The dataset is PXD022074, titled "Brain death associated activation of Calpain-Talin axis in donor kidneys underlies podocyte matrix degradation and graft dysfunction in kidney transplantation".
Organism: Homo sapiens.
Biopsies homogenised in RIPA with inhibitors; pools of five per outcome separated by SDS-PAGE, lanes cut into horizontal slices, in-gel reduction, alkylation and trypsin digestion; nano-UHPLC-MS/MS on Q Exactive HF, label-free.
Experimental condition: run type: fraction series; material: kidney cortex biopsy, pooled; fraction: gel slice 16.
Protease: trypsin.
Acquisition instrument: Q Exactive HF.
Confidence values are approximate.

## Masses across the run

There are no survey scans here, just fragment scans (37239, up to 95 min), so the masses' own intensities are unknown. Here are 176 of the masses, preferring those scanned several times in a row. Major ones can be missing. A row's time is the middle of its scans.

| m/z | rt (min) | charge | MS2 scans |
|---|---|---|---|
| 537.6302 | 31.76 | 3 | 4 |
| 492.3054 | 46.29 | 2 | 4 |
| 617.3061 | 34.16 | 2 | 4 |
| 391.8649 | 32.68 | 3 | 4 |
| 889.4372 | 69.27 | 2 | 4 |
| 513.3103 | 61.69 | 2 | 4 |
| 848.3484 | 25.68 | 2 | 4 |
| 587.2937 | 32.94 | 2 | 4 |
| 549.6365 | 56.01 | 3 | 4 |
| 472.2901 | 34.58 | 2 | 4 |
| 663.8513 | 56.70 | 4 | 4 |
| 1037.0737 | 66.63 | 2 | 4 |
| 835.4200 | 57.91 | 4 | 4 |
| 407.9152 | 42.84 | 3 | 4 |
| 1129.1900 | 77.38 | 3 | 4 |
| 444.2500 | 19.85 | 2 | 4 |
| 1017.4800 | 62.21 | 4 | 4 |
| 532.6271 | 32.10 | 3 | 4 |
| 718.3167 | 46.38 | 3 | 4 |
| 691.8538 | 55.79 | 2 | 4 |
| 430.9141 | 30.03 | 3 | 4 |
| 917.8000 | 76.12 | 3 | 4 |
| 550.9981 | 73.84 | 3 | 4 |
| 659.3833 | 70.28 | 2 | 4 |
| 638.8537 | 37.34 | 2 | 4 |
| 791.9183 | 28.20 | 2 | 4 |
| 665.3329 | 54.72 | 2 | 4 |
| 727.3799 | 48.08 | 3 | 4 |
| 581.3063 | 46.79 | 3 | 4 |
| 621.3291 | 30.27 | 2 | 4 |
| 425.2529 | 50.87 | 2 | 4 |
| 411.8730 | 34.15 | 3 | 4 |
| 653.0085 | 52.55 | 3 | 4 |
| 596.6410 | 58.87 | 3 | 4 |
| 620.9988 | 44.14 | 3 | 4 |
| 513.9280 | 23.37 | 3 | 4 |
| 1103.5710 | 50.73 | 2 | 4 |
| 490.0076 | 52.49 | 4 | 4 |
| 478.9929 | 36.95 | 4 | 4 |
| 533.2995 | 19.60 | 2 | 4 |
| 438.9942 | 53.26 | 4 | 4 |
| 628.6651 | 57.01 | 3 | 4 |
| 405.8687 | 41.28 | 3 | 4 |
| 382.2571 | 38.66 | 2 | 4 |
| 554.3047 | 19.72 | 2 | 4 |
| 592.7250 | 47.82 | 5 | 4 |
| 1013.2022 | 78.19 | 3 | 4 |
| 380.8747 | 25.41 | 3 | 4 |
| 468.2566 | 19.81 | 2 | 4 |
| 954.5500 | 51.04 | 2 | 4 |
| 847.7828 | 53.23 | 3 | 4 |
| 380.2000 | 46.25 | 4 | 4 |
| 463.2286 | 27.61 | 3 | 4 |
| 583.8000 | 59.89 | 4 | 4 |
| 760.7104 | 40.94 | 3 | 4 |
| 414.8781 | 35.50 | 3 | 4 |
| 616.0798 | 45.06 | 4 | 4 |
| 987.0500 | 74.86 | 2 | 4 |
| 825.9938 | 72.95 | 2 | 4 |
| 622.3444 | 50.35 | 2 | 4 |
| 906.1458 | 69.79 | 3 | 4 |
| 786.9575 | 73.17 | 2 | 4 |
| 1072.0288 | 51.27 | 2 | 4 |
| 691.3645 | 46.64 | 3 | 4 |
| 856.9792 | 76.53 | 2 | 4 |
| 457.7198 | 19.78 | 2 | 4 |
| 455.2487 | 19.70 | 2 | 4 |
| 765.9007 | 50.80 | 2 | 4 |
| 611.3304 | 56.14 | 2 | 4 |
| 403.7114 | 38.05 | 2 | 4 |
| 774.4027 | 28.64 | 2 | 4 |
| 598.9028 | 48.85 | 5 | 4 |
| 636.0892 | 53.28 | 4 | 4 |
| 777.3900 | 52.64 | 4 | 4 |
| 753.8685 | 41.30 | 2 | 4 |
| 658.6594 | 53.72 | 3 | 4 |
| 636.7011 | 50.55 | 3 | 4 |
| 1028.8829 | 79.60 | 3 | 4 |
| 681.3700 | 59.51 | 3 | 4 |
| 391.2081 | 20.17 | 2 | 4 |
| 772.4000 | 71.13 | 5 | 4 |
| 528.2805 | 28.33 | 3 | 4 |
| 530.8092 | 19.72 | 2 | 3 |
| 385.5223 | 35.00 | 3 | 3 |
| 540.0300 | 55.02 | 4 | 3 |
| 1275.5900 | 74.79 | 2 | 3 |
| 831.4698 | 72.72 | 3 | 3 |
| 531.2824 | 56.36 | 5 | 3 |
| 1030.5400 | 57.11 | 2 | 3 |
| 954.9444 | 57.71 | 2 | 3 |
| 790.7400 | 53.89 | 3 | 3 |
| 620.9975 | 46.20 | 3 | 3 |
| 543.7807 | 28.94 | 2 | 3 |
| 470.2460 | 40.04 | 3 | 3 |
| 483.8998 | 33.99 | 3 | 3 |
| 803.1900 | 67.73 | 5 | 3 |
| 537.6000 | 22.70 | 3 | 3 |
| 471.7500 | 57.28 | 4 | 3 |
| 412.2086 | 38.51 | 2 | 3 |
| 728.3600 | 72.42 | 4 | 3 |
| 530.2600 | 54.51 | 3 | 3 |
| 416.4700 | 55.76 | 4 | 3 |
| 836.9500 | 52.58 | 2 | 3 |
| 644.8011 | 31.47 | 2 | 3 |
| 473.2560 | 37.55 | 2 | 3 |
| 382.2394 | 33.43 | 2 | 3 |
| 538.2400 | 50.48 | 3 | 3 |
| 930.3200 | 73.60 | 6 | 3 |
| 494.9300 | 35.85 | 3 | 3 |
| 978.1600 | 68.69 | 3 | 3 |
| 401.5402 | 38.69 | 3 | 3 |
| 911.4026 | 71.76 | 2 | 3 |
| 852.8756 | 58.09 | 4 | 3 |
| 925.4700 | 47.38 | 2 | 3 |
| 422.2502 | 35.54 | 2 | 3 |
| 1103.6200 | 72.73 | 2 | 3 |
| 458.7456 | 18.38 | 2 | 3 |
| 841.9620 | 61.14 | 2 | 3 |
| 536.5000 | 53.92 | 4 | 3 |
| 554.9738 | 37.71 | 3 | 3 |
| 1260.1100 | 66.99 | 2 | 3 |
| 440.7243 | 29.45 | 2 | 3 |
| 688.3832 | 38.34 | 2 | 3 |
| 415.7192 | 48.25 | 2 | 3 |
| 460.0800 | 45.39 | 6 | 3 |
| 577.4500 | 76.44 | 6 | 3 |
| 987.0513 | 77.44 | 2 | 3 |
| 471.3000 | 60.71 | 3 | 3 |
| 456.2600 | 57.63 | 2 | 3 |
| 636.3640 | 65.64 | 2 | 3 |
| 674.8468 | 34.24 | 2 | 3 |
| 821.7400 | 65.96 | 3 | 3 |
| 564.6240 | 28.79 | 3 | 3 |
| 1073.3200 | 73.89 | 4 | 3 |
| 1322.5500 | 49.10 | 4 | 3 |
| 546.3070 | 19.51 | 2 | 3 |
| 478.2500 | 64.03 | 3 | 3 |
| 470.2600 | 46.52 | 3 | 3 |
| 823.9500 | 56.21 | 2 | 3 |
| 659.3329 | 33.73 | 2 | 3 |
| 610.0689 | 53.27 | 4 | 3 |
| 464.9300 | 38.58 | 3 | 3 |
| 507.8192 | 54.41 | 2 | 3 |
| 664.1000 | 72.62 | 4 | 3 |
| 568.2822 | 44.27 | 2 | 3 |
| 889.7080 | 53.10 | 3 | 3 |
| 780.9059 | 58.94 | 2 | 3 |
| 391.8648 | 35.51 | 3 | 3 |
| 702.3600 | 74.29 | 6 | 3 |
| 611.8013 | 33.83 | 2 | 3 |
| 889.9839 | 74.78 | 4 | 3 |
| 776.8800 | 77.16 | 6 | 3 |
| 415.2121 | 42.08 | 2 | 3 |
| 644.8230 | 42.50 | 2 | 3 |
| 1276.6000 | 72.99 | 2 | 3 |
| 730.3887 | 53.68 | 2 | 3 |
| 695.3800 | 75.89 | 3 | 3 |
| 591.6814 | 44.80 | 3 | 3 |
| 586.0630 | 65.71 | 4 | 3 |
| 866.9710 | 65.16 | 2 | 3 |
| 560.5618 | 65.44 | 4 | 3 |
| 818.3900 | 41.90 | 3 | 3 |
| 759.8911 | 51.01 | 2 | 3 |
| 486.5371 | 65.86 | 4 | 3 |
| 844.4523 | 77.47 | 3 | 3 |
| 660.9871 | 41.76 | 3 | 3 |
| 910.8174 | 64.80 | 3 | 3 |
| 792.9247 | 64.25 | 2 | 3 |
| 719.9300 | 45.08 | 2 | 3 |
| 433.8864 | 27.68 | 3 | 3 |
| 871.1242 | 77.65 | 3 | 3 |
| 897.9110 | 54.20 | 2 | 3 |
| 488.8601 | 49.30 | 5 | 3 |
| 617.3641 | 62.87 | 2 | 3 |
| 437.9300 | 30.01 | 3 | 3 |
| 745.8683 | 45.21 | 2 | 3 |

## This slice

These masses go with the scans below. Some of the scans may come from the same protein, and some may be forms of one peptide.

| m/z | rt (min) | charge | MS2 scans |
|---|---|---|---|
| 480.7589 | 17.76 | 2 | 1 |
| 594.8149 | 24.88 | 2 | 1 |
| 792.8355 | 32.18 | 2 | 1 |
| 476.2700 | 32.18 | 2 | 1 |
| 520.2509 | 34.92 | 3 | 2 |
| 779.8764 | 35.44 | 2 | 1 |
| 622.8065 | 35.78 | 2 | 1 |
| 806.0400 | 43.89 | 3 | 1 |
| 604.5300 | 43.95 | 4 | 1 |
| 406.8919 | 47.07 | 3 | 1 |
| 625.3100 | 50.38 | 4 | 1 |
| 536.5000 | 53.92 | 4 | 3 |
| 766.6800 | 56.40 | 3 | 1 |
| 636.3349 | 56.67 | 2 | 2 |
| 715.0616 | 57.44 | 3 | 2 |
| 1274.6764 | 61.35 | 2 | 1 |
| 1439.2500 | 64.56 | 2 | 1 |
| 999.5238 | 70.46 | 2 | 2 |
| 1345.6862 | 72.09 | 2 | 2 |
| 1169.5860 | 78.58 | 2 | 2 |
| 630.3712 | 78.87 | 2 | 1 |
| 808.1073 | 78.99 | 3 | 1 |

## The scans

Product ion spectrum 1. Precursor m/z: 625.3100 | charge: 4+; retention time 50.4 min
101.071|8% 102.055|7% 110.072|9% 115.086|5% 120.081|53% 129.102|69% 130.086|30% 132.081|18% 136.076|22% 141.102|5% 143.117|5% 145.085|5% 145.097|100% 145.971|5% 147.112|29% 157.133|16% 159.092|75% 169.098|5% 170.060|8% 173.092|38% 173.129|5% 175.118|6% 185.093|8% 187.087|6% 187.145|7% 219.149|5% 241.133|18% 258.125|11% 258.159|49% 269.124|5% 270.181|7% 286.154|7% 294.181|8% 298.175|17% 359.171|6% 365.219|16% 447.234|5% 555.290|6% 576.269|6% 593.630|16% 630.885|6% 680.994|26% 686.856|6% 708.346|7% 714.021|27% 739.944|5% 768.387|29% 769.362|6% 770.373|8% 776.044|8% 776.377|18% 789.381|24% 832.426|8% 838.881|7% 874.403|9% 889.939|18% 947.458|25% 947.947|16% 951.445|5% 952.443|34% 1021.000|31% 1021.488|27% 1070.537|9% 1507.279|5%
ID: TAWVFDDKYKRPGYGAYDAFK [confident, 99%]
From: Eukaryotic translation initiation factor 2 subunit 1 (EIF2S1, P05198)
Fragment matches: a2+ 145.097; Imm-W 159.092; y1-H2O+ 129.102; Imm-F 120.081; internal WV-CO 258.159; b2+ 173.092; y17++ 1021.000; y1-NH3+ 130.086; y13++ 768.387; y1+ 147.112; y18+++ 714.021; y17+++ 680.994; y16++ 947.458; Imm-Y 136.076; y15++ 889.939; y19+++ 13C 776.377; y3+ 365.219; y15+++ 593.630; internal AW 258.125; y18++ 1070.537; y19+++ 776.044; y14++ 832.426; y2+ 294.181; internal WV 286.154; y12++ 686.856; y14+++ 555.290; b3+ 359.171

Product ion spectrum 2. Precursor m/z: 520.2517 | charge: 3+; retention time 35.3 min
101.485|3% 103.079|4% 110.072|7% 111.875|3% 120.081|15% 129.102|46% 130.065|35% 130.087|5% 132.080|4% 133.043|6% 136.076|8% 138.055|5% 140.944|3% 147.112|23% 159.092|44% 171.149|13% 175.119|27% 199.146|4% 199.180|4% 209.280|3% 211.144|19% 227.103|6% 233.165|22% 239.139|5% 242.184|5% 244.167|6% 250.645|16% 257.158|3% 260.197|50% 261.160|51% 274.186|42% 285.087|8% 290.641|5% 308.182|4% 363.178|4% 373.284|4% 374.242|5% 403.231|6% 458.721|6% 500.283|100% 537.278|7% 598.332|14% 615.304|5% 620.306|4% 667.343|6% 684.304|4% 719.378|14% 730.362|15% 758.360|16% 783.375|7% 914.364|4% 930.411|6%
ID: VVRENC[+57.0215]WDPEVR [confident, 99%]
From: 2-amino-3-carboxymuconate-6-semialdehyde decarboxylase (ACMSD, Q8TDX5)
Fragment matches: y4+ 500.283; Imm-W 159.092; y2+ 274.186; y1+ 175.119; y4++ 250.645; b6+ 758.360; a6+ 730.362; b5+ 598.332; a2+ 171.149; y6-H2O+ 783.375; y3+ 403.231; internal PE 227.103; Imm-C(cam) 133.043; y5+ 615.304; b2+ 199.146; b11-NH3++ 684.304; y2-NH3+ 257.158

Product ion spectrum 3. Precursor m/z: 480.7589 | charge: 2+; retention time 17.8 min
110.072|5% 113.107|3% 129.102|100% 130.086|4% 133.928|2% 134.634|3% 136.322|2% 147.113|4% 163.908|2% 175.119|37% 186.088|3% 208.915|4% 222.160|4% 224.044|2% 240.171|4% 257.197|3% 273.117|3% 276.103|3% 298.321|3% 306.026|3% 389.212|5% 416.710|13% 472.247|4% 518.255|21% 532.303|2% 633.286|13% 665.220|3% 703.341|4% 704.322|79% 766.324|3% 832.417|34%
ID: KKADNQEK [confident, 99%]
From: Ankyrin repeat domain-containing protein 62 (ANKRD62, A6NC57)
Fragment matches: y1-H2O+ 129.102; y6+ 704.322; y7+ 832.417; y4+ 518.255; y5+ 633.286; y7++ 416.710; precursor-NH3++ 472.247; y1-NH3+ 130.086; b2-NH3+ 240.171; y1+ 147.113; b2+ 257.197

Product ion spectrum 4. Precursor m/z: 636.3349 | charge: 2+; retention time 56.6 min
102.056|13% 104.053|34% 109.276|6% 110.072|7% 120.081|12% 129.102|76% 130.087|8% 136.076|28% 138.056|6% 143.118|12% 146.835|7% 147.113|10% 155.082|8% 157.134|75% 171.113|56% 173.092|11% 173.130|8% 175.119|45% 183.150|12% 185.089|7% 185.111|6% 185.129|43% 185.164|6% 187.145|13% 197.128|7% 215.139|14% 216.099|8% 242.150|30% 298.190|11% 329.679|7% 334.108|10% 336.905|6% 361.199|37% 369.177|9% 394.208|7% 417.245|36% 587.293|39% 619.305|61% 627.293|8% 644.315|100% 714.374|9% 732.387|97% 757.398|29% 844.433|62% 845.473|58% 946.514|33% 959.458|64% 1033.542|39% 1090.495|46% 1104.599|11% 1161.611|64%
ID: unassigned

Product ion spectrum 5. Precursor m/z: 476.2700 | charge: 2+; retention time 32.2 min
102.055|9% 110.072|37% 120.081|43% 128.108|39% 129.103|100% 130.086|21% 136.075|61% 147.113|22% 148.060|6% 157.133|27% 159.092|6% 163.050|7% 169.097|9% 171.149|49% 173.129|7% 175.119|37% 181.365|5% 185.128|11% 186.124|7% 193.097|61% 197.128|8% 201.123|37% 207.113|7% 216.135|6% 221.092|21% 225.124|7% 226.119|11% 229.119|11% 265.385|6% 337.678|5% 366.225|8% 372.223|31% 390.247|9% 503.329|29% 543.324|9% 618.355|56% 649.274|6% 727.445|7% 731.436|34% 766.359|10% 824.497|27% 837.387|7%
ID: GYIDLSKR [probable, 90%]
From: Eukaryotic translation initiation factor 2 subunit 1 (EIF2S1, P05198)
Fragment matches: a2+ 193.097; Imm-Y 136.075; y5+ 618.355; y1+ 175.119; y6+ 731.436; y4+ 503.329; b2+ 221.092; y3+ 390.247; y6++ 366.225

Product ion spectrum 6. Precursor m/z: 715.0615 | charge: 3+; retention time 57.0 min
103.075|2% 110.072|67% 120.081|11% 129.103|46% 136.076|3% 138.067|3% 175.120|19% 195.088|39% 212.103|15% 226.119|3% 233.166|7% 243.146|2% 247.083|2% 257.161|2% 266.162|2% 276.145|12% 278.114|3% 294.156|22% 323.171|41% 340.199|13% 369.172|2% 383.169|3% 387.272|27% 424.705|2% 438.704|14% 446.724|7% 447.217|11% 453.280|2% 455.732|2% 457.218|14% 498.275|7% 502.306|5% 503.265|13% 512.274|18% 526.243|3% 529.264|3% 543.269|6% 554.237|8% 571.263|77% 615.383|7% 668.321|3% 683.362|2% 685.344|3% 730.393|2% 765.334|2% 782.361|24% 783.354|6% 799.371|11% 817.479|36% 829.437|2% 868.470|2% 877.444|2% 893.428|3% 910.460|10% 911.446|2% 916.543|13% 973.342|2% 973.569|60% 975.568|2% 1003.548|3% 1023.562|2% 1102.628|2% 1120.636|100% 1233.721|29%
ID: HGVYNPNKIFGVTTLDIVR [confident, 99%]
From: Malate dehydrogenase, mitochondrial (MDH2, P40926)
Fragment matches: y10+ 1120.636; b5+ 571.263; Imm-H 110.072; y9+ 973.569; b2+ 195.088; y7+ 817.479; y11+ 1233.721; y3+ 387.272; b7+ 782.361; b3+ 294.156; y1+ 175.120; b9++ 512.274; internal NP 212.103; b4+ 457.218; internal PNK 340.199; y8+ 916.543; b9-H2O++ 503.265; b3-H2O+ 276.145; b8-NH3++ 447.217; Imm-F 120.081; b8+ 910.460; b5-NH3+ 554.237; b8-H2O++ 446.724; y5+ 615.383; a5+ 543.269; y4+ 502.306; b6+ 668.321; Imm-Y 136.076; y18++ 1003.548; internal YN 278.114; b7-NH3++ 383.169; b8-NH3+ 893.428; b7-NH3+ 765.334; internal PNKI 453.280; internal NK 243.146; y10-H2O+ 1102.628; b8++ 455.732; a3+ 266.162; y2-NH3+ 257.161

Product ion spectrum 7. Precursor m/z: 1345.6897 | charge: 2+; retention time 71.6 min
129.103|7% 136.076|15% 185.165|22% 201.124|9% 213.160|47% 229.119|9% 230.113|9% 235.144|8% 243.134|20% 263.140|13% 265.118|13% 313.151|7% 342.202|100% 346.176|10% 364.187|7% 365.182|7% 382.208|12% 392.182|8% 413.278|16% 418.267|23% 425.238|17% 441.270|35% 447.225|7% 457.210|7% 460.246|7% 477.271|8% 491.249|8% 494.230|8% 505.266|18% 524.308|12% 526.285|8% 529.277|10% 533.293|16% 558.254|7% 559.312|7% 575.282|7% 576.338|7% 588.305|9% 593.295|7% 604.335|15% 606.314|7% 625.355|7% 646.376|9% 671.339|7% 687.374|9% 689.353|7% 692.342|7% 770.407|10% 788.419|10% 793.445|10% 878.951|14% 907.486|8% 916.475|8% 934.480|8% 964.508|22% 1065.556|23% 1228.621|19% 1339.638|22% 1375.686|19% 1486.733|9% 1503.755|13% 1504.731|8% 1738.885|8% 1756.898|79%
ID: VLEVYTTQPGVQFYTGNFLDGTLK [confident, 99%]
From: Galactose mutarotase (GALM, Q96C23)
Fragment matches: b3+ 342.202; y16+ 1756.898; b2+ 213.160; b4+ 441.270; y10+ 1065.556; y4+ 418.267; a2+ 185.165; y9+ 964.508; internal LE 243.134; y12+ 1375.686; y11+ 1228.621; internal LEVY 505.266; y5+ 533.293; a4+ 413.278; b5+ 604.335; Imm-Y 136.076; y16++ 878.951; y13+ 1503.755; internal VY 263.140; internal YT 265.118; internal QPGV 382.208; b7-H2O+ 788.419; y7+ 793.445; internal VYT-H2O 346.176; internal PGVQF 529.277; b6-H2O+ 687.374; internal EV 229.119; y6+ 646.376; internal TQ 230.113; y13-NH3+ 1486.733; internal EV-CO 201.124; b8-H2O+ 916.475; internal VY-CO 235.144; y16-H2O+ 1738.885; internal EVY 392.182; b8+ 934.480; y8+ 907.486; internal VYT 364.187; internal PGVQFY 692.342; a5+ 576.338; y1-H2O+ 129.103

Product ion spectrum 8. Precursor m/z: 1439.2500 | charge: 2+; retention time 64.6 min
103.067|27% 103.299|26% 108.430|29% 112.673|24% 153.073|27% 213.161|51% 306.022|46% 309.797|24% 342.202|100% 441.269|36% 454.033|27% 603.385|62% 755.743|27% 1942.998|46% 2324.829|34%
ID: VLEVYTTQPGVQFYTGN[+0.9840]FLDGTLKGK as its M+1 isotope [unlikely, 35%] or VLEVYTTQPGVQ[+0.9840]FYTGNFLDGTLKGK as its M+1 isotope [unlikely, 15%] or VLEVYTTQPGVQFYTGNFLDGTLKGK as its M+2 isotope [unlikely, 5%]
The extra dalton could be deamidation or an isotope peak.
From: Galactose mutarotase (GALM, Q96C23), if the peptide is right
Fragment matches (first sequence): b3+ 342.202; y6+ 603.385; b2+ 213.161; y18+ 1942.998; b4+ 441.269

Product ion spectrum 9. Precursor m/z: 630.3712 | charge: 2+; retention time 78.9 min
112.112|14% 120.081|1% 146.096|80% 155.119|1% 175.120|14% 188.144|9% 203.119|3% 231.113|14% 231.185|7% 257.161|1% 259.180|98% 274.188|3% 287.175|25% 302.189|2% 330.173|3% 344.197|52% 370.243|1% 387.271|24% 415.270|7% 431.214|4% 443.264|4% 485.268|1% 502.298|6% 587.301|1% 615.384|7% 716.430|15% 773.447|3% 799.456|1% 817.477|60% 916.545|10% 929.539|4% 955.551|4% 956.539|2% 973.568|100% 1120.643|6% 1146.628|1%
Against scan 6, this peptide measures about 883.43 Da lighter. Shared peaks include that scan's y1+, y3+, y4+, y5+, y7+, y8+, y9+ and y10+.
ID: [+26.0157]-IFGVTTLDIVR [probable, 85%]
From: Malate dehydrogenase, mitochondrial (MDH2, P40926)
Fragment matches: y9+ 973.568; a2+ 259.180; y7+ 817.477; b3+ 344.197; b2+ 287.175; y3+ 387.271; y6+ 716.430; a1+ 112.112; y1+ 175.120; y8+ 916.545; a4+ 415.270; y5+ 615.384; y4+ 502.298; y10+ 1120.643; internal TTLD 431.214; y9-H2O+ 955.551; b4+ 443.264; y2+ 274.188; y9-NH3+ 956.539; y3-NH3+ 370.243; Imm-F 120.081; y2-NH3+ 257.161; y4-NH3+ 485.268

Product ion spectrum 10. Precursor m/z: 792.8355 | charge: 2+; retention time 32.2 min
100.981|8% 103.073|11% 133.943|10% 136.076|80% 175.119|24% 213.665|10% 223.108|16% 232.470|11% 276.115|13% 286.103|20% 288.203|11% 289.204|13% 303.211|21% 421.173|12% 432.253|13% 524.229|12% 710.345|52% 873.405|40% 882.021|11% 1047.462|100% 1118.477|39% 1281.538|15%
ID: ESSYAC[+71.0371]YYDEKR [probable, 90%]
From: Legumain (LGMN, Q99538)
Fragment matches: y7+ 1047.462; Imm-Y 136.076; y5+ 710.345; y6+ 873.405; y8+ 1118.477; y1+ 175.119; y2+ 303.211; b3-H2O+ 286.103; y9+ 1281.538; a3+ 276.115; y3+ 432.253; y7++ 524.229

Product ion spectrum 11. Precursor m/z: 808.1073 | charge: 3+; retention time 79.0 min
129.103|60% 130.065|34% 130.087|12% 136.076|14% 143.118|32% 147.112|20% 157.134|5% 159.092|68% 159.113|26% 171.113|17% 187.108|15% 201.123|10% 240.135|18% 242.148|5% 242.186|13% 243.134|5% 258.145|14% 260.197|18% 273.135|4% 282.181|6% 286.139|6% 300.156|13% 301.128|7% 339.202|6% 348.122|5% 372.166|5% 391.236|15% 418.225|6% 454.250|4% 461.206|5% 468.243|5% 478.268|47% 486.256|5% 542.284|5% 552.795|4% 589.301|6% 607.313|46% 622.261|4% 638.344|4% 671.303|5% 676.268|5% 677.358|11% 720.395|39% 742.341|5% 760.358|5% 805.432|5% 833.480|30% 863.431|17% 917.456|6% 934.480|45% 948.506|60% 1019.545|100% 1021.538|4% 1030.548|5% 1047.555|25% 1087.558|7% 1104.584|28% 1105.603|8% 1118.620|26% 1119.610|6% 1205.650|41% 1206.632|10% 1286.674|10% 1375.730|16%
ID: LKGYTNWAIGLSVADLIESMLK [confident, 99%]
From: L-lactate dehydrogenase B chain (LDHB, P07195)
Fragment matches: y9+ 1019.545; Imm-W 159.092; y1-H2O+ 129.103; y8+ 948.506; y4+ 478.268; y5+ 607.313; b8+ 934.480; y11+ 1205.650; y6+ 720.395; internal IG-CO 143.118; y7+ 833.480; b10+ 1104.584; internal SV-CO 159.113; y10+ 1118.620; b9+ 1047.555; y1+ 147.112; y2+ 260.197; internal GLS-H2O 240.135; internal IG 171.113; b7+ 863.431; internal SV 187.108; y3+ 391.236; internal GLS 258.145; Imm-Y 136.076; b2+ 242.186; internal ADL 300.156; y1-NH3+ 130.087; b6+ 677.358; b12-H2O+ 1286.674; internal LS 201.123; internal NW 301.128; b10-NH3+ 1087.558; b3-NH3+ 282.181; b8-NH3+ 917.456; y5-H2O+ 589.301; internal VAD 286.139; internal IESM 461.206; internal AIG 242.148; internal IE 243.134; internal ESM 348.122; internal NWA 372.166; internal NW-CO 273.135; b10++ 552.795

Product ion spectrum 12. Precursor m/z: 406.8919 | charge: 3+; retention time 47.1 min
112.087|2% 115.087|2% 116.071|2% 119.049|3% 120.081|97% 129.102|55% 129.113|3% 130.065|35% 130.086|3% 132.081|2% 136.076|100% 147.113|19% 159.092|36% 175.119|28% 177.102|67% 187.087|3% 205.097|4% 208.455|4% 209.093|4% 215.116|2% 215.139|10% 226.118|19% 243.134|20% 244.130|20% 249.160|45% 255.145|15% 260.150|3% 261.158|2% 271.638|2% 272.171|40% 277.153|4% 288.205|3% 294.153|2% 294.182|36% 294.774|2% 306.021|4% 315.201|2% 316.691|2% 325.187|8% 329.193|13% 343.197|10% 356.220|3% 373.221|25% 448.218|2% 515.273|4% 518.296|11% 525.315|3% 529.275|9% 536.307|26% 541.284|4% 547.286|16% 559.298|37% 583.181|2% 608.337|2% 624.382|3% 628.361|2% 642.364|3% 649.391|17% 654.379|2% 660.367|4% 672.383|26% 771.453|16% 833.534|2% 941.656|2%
ID: GFDKVLWTPR [confident, 99%]
From: Galactose mutarotase (GALM, Q96C23)
Fragment matches: Imm-F 120.081; a2+ 177.102; y2+ 272.171; y4+ 559.298; Imm-W 159.092; y1+ 175.119; y5+ 672.383; y3+ 373.221; internal DK 244.130; y6+ 771.453; b5+ 547.286; y2-NH3+ 255.145; internal DKV 343.197; b5-H2O+ 529.275; b2+ 205.097; y4-H2O+ 541.284; b6+ 660.367; b6-H2O+ 642.364; b2-H2O+ 187.087; Imm-R 129.113; b4+ 448.218; y4-NH3++ 271.638; Imm-R-NH3 112.087

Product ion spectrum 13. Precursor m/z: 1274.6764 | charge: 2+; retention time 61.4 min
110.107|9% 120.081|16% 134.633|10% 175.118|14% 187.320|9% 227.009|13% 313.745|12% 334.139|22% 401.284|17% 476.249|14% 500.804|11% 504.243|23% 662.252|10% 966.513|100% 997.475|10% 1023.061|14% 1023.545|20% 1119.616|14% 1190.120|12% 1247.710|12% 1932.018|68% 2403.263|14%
ID: AVFGELPSGGGTVEKFQLQSDLLR [probable, 90%]
From: Galactose mutarotase (GALM, Q96C23)
Fragment matches: y18++ 966.513; y18+ 1932.018; b5+ 504.243; internal FGE 334.139; y3+ 401.284; Imm-F 120.081; y9+ 1119.616; y19++ 1023.061; a5+ 476.249; y1+ 175.118; y10+ 1247.710

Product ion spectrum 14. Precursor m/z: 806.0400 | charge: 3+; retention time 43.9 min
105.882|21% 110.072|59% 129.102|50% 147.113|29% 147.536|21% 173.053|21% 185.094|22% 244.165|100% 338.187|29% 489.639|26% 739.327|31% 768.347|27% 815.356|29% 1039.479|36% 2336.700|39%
ID: ISHGFSMRPDLC[+57.0215]AQDNPMNPK as its M+1 isotope [possible, 60%]
From: 2-amino-3-carboxymuconate-6-semialdehyde decarboxylase (ACMSD, Q8TDX5), if the peptide is right
Fragment matches: y2+ 244.165; Imm-H 110.072; y1-H2O+ 129.102; y18++ 1039.479; y7+ 815.356; b3+ 338.187; y1+ 147.113

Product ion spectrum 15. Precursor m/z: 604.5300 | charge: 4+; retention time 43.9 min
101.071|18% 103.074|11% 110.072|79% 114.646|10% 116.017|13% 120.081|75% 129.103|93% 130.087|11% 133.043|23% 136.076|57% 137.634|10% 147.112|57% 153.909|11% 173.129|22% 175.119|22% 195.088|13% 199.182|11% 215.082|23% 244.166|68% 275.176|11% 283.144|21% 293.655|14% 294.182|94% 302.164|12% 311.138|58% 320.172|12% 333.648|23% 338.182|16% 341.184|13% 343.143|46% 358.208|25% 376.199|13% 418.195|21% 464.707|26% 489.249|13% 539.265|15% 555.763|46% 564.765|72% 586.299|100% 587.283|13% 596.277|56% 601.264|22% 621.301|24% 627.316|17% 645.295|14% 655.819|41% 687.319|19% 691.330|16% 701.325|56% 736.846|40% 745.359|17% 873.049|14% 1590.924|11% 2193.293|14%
ID: ISHGFSMRPDLC[+57.0215]AQDNPMNPK [confident, 99%]
From: 2-amino-3-carboxymuconate-6-semialdehyde decarboxylase (ACMSD, Q8TDX5)
Fragment matches: y5+ 586.299; y1-H2O+ 129.103; Imm-H 110.072; Imm-F 120.081; b10++ 564.765; y2+ 244.166; y1+ 147.112; y15+++ 596.277; b12++ 701.325; internal NPM 343.143; b10-H2O++ 555.763; b13++ 736.846; y3+ 358.208; b11++ 621.301; Imm-C(cam) 133.043; a2+ 173.129; Imm-Q 101.071; b3+ 338.182; y5++ 293.655; y4+ 489.249; internal HG 195.088; y3-NH3+ 341.184; b3-H2O+ 320.172; y1-NH3+ 130.087

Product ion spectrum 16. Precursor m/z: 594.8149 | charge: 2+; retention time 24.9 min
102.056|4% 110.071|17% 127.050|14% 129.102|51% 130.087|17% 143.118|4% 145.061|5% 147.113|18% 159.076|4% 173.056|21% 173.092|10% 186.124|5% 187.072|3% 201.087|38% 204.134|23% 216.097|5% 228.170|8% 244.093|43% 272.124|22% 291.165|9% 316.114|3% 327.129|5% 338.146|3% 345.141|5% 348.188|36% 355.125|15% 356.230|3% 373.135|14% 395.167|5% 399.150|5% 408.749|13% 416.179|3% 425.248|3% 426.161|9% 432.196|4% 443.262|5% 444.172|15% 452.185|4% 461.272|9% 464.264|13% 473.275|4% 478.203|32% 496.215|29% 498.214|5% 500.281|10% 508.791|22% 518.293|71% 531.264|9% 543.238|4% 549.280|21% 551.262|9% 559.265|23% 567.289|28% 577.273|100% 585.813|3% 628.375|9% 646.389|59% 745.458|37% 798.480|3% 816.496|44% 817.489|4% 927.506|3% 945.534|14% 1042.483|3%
ID: GDAEAVKGIGSGK [confident, 99%]
From: Legumain (LGMN, Q99538)
Fragment matches: y6+ 518.293; y7+ 646.389; y1-H2O+ 129.102; y9+ 816.496; b3+ 244.093; internal AE 201.087; y8+ 745.458; y4+ 348.188; y2+ 204.134; internal AEA 272.124; y11++ 508.791; b2+ 173.056; y1+ 147.113; y1-NH3+ 130.087; b5+ 444.172; b4-H2O+ 355.125; y10+ 945.534; b4+ 373.135; y10-H2O++ 464.264; y9++ 408.749; internal AE-CO 173.092; y6-H2O+ 500.281; y3+ 291.165; y7-H2O+ 628.375; b5-H2O+ 426.161; y5+ 461.272; internal VK 228.170; a4+ 345.141; y5-H2O+ 443.262; a2+ 145.061; a3+ 216.097; y2-H2O+ 186.124; b6+ 543.238; Imm-E 102.056; internal DA-CO 159.076; y10++ 473.275; internal DAE 316.114; y9-H2O+ 798.480; precursor-H2O++ 585.813; internal AVKG 356.230; internal DA 187.072; a5+ 416.179

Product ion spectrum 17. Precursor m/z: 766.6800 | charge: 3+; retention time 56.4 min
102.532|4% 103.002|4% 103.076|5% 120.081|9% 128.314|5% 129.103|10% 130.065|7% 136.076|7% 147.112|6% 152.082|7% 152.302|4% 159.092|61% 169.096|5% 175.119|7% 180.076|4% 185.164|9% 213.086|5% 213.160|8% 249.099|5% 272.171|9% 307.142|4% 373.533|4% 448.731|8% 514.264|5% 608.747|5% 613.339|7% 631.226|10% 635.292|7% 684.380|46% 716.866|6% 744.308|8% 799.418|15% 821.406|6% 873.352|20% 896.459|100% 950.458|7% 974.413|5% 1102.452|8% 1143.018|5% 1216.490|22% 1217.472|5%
ID: [+42.0106]-HSGFC[+57.0215]LETQNWPDAVNQPR [probable, 85%]
From: Galactose mutarotase (GALM, Q96C23)
Fragment matches: y8+ 896.459; Imm-W 159.092; y6+ 684.380; b10+ 1216.490; b7+ 873.352; y7+ 799.418; b5+ 631.226; y2+ 272.171; Imm-F 120.081; y8++ 448.731; b9+ 1102.452; b6+ 744.308; a1+ 152.082; y1+ 175.119; y5+ 613.339; b10++ 608.747; b2-H2O+ 249.099; b8+ 974.413; y4+ 514.264; internal PD 213.086; b1+ 180.076

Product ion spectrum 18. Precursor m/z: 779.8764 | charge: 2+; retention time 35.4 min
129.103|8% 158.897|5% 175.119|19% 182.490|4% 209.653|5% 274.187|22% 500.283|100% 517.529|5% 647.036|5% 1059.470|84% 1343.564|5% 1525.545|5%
Same neutral mass as scan 2, at another charge and at about the same time. Recurring here: that scan's y1+, y2+ and y4+.
ID: VVRENC[+57.0215]WDPEVR [probable, 90%]
From: 2-amino-3-carboxymuconate-6-semialdehyde decarboxylase (ACMSD, Q8TDX5)
Fragment matches: y4+ 500.283; b8+ 1059.470; y2+ 274.187; y1+ 175.119; y10-NH3+ 1343.564

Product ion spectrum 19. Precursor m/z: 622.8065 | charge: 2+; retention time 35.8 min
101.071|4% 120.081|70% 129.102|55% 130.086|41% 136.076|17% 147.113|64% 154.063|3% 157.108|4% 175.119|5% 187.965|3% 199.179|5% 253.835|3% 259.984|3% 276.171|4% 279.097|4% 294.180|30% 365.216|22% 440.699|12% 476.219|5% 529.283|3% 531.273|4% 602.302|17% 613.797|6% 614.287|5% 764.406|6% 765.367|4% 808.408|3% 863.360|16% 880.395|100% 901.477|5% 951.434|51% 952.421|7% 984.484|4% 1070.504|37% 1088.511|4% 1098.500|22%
Relative to scan 1, the neutral mass is about 1253.61 Da lighter. Shared peaks include scan 1's y1+, y2+ and y3+.
ID: RPGYGAYDAFK [confident, 99%]
From: Eukaryotic translation initiation factor 2 subunit 1 (EIF2S1, P05198)
Fragment matches: b8+ 880.395; Imm-F 120.081; y1+ 147.113; y1-H2O+ 129.102; b9+ 951.434; y1-NH3+ 130.086; y10-H2O+ 1070.504; y2+ 294.180; y3+ 365.216; b10+ 1098.500; b6+ 602.302; Imm-Y 136.076; b8-NH3+ 863.360; b8++ 440.699; precursor-H2O++ 613.797; b9++ 476.219; precursor-NH3++ 614.287; y10+ 1088.511; y2-H2O+ 276.171; b7+ 765.367; internal YD 279.097; b5+ 531.273

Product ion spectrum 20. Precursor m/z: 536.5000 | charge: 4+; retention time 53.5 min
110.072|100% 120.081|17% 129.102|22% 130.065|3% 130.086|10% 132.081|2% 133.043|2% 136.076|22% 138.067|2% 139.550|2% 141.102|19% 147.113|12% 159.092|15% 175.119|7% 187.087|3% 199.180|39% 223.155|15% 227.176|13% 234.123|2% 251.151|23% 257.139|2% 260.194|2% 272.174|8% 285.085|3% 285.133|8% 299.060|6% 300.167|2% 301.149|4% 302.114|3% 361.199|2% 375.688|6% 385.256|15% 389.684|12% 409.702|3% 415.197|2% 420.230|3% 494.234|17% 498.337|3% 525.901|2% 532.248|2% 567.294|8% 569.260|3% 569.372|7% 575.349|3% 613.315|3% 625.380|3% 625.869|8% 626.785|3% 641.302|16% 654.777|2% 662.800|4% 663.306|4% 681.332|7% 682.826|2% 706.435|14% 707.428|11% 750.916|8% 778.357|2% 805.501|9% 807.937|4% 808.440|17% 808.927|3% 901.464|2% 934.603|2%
ID: HLQDFHLN[+0.9840]GFDHNFC[+57.0215]LK [probable, 90%] or HLQDFHLNGFDHNFC[+57.0215]LK as its M+1 isotope [unlikely, 5%]
The extra dalton could be deamidation or an isotope peak.
From: Galactose mutarotase (GALM, Q96C23)
Fragment matches (first sequence): Imm-H 110.072; b2+ 251.151; y1-H2O+ 129.102; Imm-F 120.081; b4+ 494.234; b5+ 641.302; a2+ 223.155; y1+ 147.113; b6++ 389.684; y1-NH3+ 130.086; y4+ 567.294; internal FH 285.133; y5+ 681.332; b11++ 663.306; y3+ 420.230; y9++ 569.260; y6++ 409.702; y10++ 626.785; b3-H2O+ 361.199; y2+ 260.194; b9++ 532.248; Imm-C(cam) 133.043; b6+ 778.357; internal FH-CO 257.139; b11-NH3++ 654.777

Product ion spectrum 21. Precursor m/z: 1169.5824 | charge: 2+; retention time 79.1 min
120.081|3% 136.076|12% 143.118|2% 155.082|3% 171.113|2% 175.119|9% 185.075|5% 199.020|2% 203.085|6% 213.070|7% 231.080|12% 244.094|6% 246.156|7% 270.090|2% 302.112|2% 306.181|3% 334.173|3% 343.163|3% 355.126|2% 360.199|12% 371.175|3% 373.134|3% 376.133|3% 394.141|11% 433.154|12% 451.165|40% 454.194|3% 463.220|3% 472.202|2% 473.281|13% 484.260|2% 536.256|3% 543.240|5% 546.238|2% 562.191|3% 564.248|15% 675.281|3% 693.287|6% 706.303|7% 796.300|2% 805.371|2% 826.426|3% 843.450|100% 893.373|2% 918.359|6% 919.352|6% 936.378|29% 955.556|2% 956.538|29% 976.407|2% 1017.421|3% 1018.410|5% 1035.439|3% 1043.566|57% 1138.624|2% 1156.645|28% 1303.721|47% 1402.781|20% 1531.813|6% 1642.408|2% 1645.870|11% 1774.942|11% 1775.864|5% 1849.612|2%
ID: [+42.0106]-GMYGIENEVFLSLPC[+57.0215]ILNAR [possible, 55%]
From: L-lactate dehydrogenase B chain (LDHB, P07195), if the peptide is right
Fragment matches: y7+ 843.450; y9+ 1043.566; y11+ 1303.721; b4+ 451.165; y8+ 956.538; b8+ 936.378; y10+ 1156.645; y12+ 1402.781; b5+ 564.248; y4+ 473.281; Imm-Y 136.076; y3+ 360.199; b2+ 231.080; b4-H2O+ 433.154; y14+ 1645.870; b3+ 394.141; y15+ 1774.942; y1+ 175.119; y2+ 246.156; b2-H2O+ 213.070; b8-NH3+ 919.352; y13+ 1531.813; a2+ 203.085; internal EN 244.094; b8-H2O+ 918.359; b6+ 693.287; b9-NH3+ 1018.410; a5+ 536.256; internal NEV 343.163; b6-H2O+ 675.281; internal YGIE 463.220; internal ENE 373.134; y7-NH3+ 826.426; b9-H2O+ 1017.421; internal LPC[+57.0215] 371.175; b9+ 1035.439; b3-H2O+ 376.133; Imm-F 120.081; b5-H2O+ 546.238; internal GI-CO 143.118; internal ENE-H2O 355.126; internal GI 171.113; internal ENEV 472.202; internal LPC[+57.0215]I 484.260; y10-H2O+ 1138.624

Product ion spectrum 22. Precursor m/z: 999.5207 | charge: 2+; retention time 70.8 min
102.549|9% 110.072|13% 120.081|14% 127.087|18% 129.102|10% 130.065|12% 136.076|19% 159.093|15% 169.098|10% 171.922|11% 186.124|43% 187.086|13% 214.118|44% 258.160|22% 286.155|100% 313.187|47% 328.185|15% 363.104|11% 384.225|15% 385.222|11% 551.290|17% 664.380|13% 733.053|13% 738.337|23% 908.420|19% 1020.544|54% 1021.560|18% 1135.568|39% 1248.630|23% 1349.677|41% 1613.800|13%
ID: VWVTYTLDGGELIVNYR [probable, 90%]
From: Galactose mutarotase (GALM, Q96C23)
Fragment matches: b2+ 286.155; y9+ 1020.544; internal VN 214.118; internal VN-CO 186.124; y10+ 1135.568; a2+ 258.160; Imm-Y 136.076; y4+ 551.290; Imm-W 159.093; y14+ 1613.800; y5+ 664.380; b3+ 385.222

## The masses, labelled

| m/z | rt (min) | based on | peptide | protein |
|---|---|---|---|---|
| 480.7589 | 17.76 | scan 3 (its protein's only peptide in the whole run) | KKADNQEK | ANKRD62 (rests on one peptide) |
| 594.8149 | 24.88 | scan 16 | GDAEAVKGIGSGK | LGMN |
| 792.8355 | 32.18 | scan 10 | ESSYAC[+71.0371]YYDEKR | LGMN |
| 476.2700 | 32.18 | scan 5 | GYIDLSKR | EIF2S1 |
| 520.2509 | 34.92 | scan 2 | VVRENC[+57.0215]WDPEVR | ACMSD |
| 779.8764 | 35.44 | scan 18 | VVRENC[+57.0215]WDPEVR | ACMSD |
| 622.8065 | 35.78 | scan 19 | RPGYGAYDAFK | EIF2S1 |
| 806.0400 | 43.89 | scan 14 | ISHGFSMRPDLC[+57.0215]AQDNPMNPK as its M+1 isotope (uncertain) | ACMSD, if the peptide is right |
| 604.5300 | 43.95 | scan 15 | ISHGFSMRPDLC[+57.0215]AQDNPMNPK | ACMSD |
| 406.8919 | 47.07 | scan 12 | GFDKVLWTPR | GALM |
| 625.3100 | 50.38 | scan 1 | TAWVFDDKYKRPGYGAYDAFK | EIF2S1 |
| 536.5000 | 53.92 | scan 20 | HLQDFHLN[+0.9840]GFDHNFC[+57.0215]LK | GALM |
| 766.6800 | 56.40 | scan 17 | [+42.0106]-HSGFC[+57.0215]LETQNWPDAVNQPR | GALM |
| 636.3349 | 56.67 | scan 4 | unassigned | - |
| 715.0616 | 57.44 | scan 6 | HGVYNPNKIFGVTTLDIVR | MDH2 |
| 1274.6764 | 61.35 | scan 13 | AVFGELPSGGGTVEKFQLQSDLLR | GALM |
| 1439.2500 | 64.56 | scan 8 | VLEVYTTQPGVQFYTGN[+0.9840]FLDGTLKGK as its M+1 isotope (only a guess) | GALM, if the peptide is right |
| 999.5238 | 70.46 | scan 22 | VWVTYTLDGGELIVNYR | GALM |
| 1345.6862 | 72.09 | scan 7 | VLEVYTTQPGVQFYTGNFLDGTLK | GALM |
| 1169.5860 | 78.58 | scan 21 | [+42.0106]-GMYGIENEVFLSLPC[+57.0215]ILNAR (uncertain) | LDHB, if the peptide is right |
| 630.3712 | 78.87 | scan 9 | [+26.0157]-IFGVTTLDIVR | MDH2 |
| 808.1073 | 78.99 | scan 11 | LKGYTNWAIGLSVADLIESMLK | LDHB |

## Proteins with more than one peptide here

- Scans 1, 5 and 19: 3 peptides of Eukaryotic translation initiation factor 2 subunit 1 (EIF2S1, P05198). These scans cover residues 81-88 and 134-154 of its 315 residues.
- Scans 2, 15 and 18: 2 peptides of 2-amino-3-carboxymuconate-6-semialdehyde decarboxylase (ACMSD, Q8TDX5). These scans cover residues 48-59 and 236-256 of its 336 residues. Scan 14 may belong here too.
- Scans 6 and 9: 2 peptides of Malate dehydrogenase, mitochondrial (MDH2, P40926). These scans cover residues 158-176 of its 338 residues.
- Scans 7, 12, 13, 17, 20 and 22: 6 peptides of Galactose mutarotase (GALM, Q96C23). These scans cover residues 7-30, 112-121, 146-162, 233-249, 268-291 and 301-319 of its 342 residues. Scan 8 may belong here too.
- Scans 10 and 16: 2 peptides of Legumain (LGMN, Q99538). These scans cover residues 119-131 and 214-225 of its 433 residues.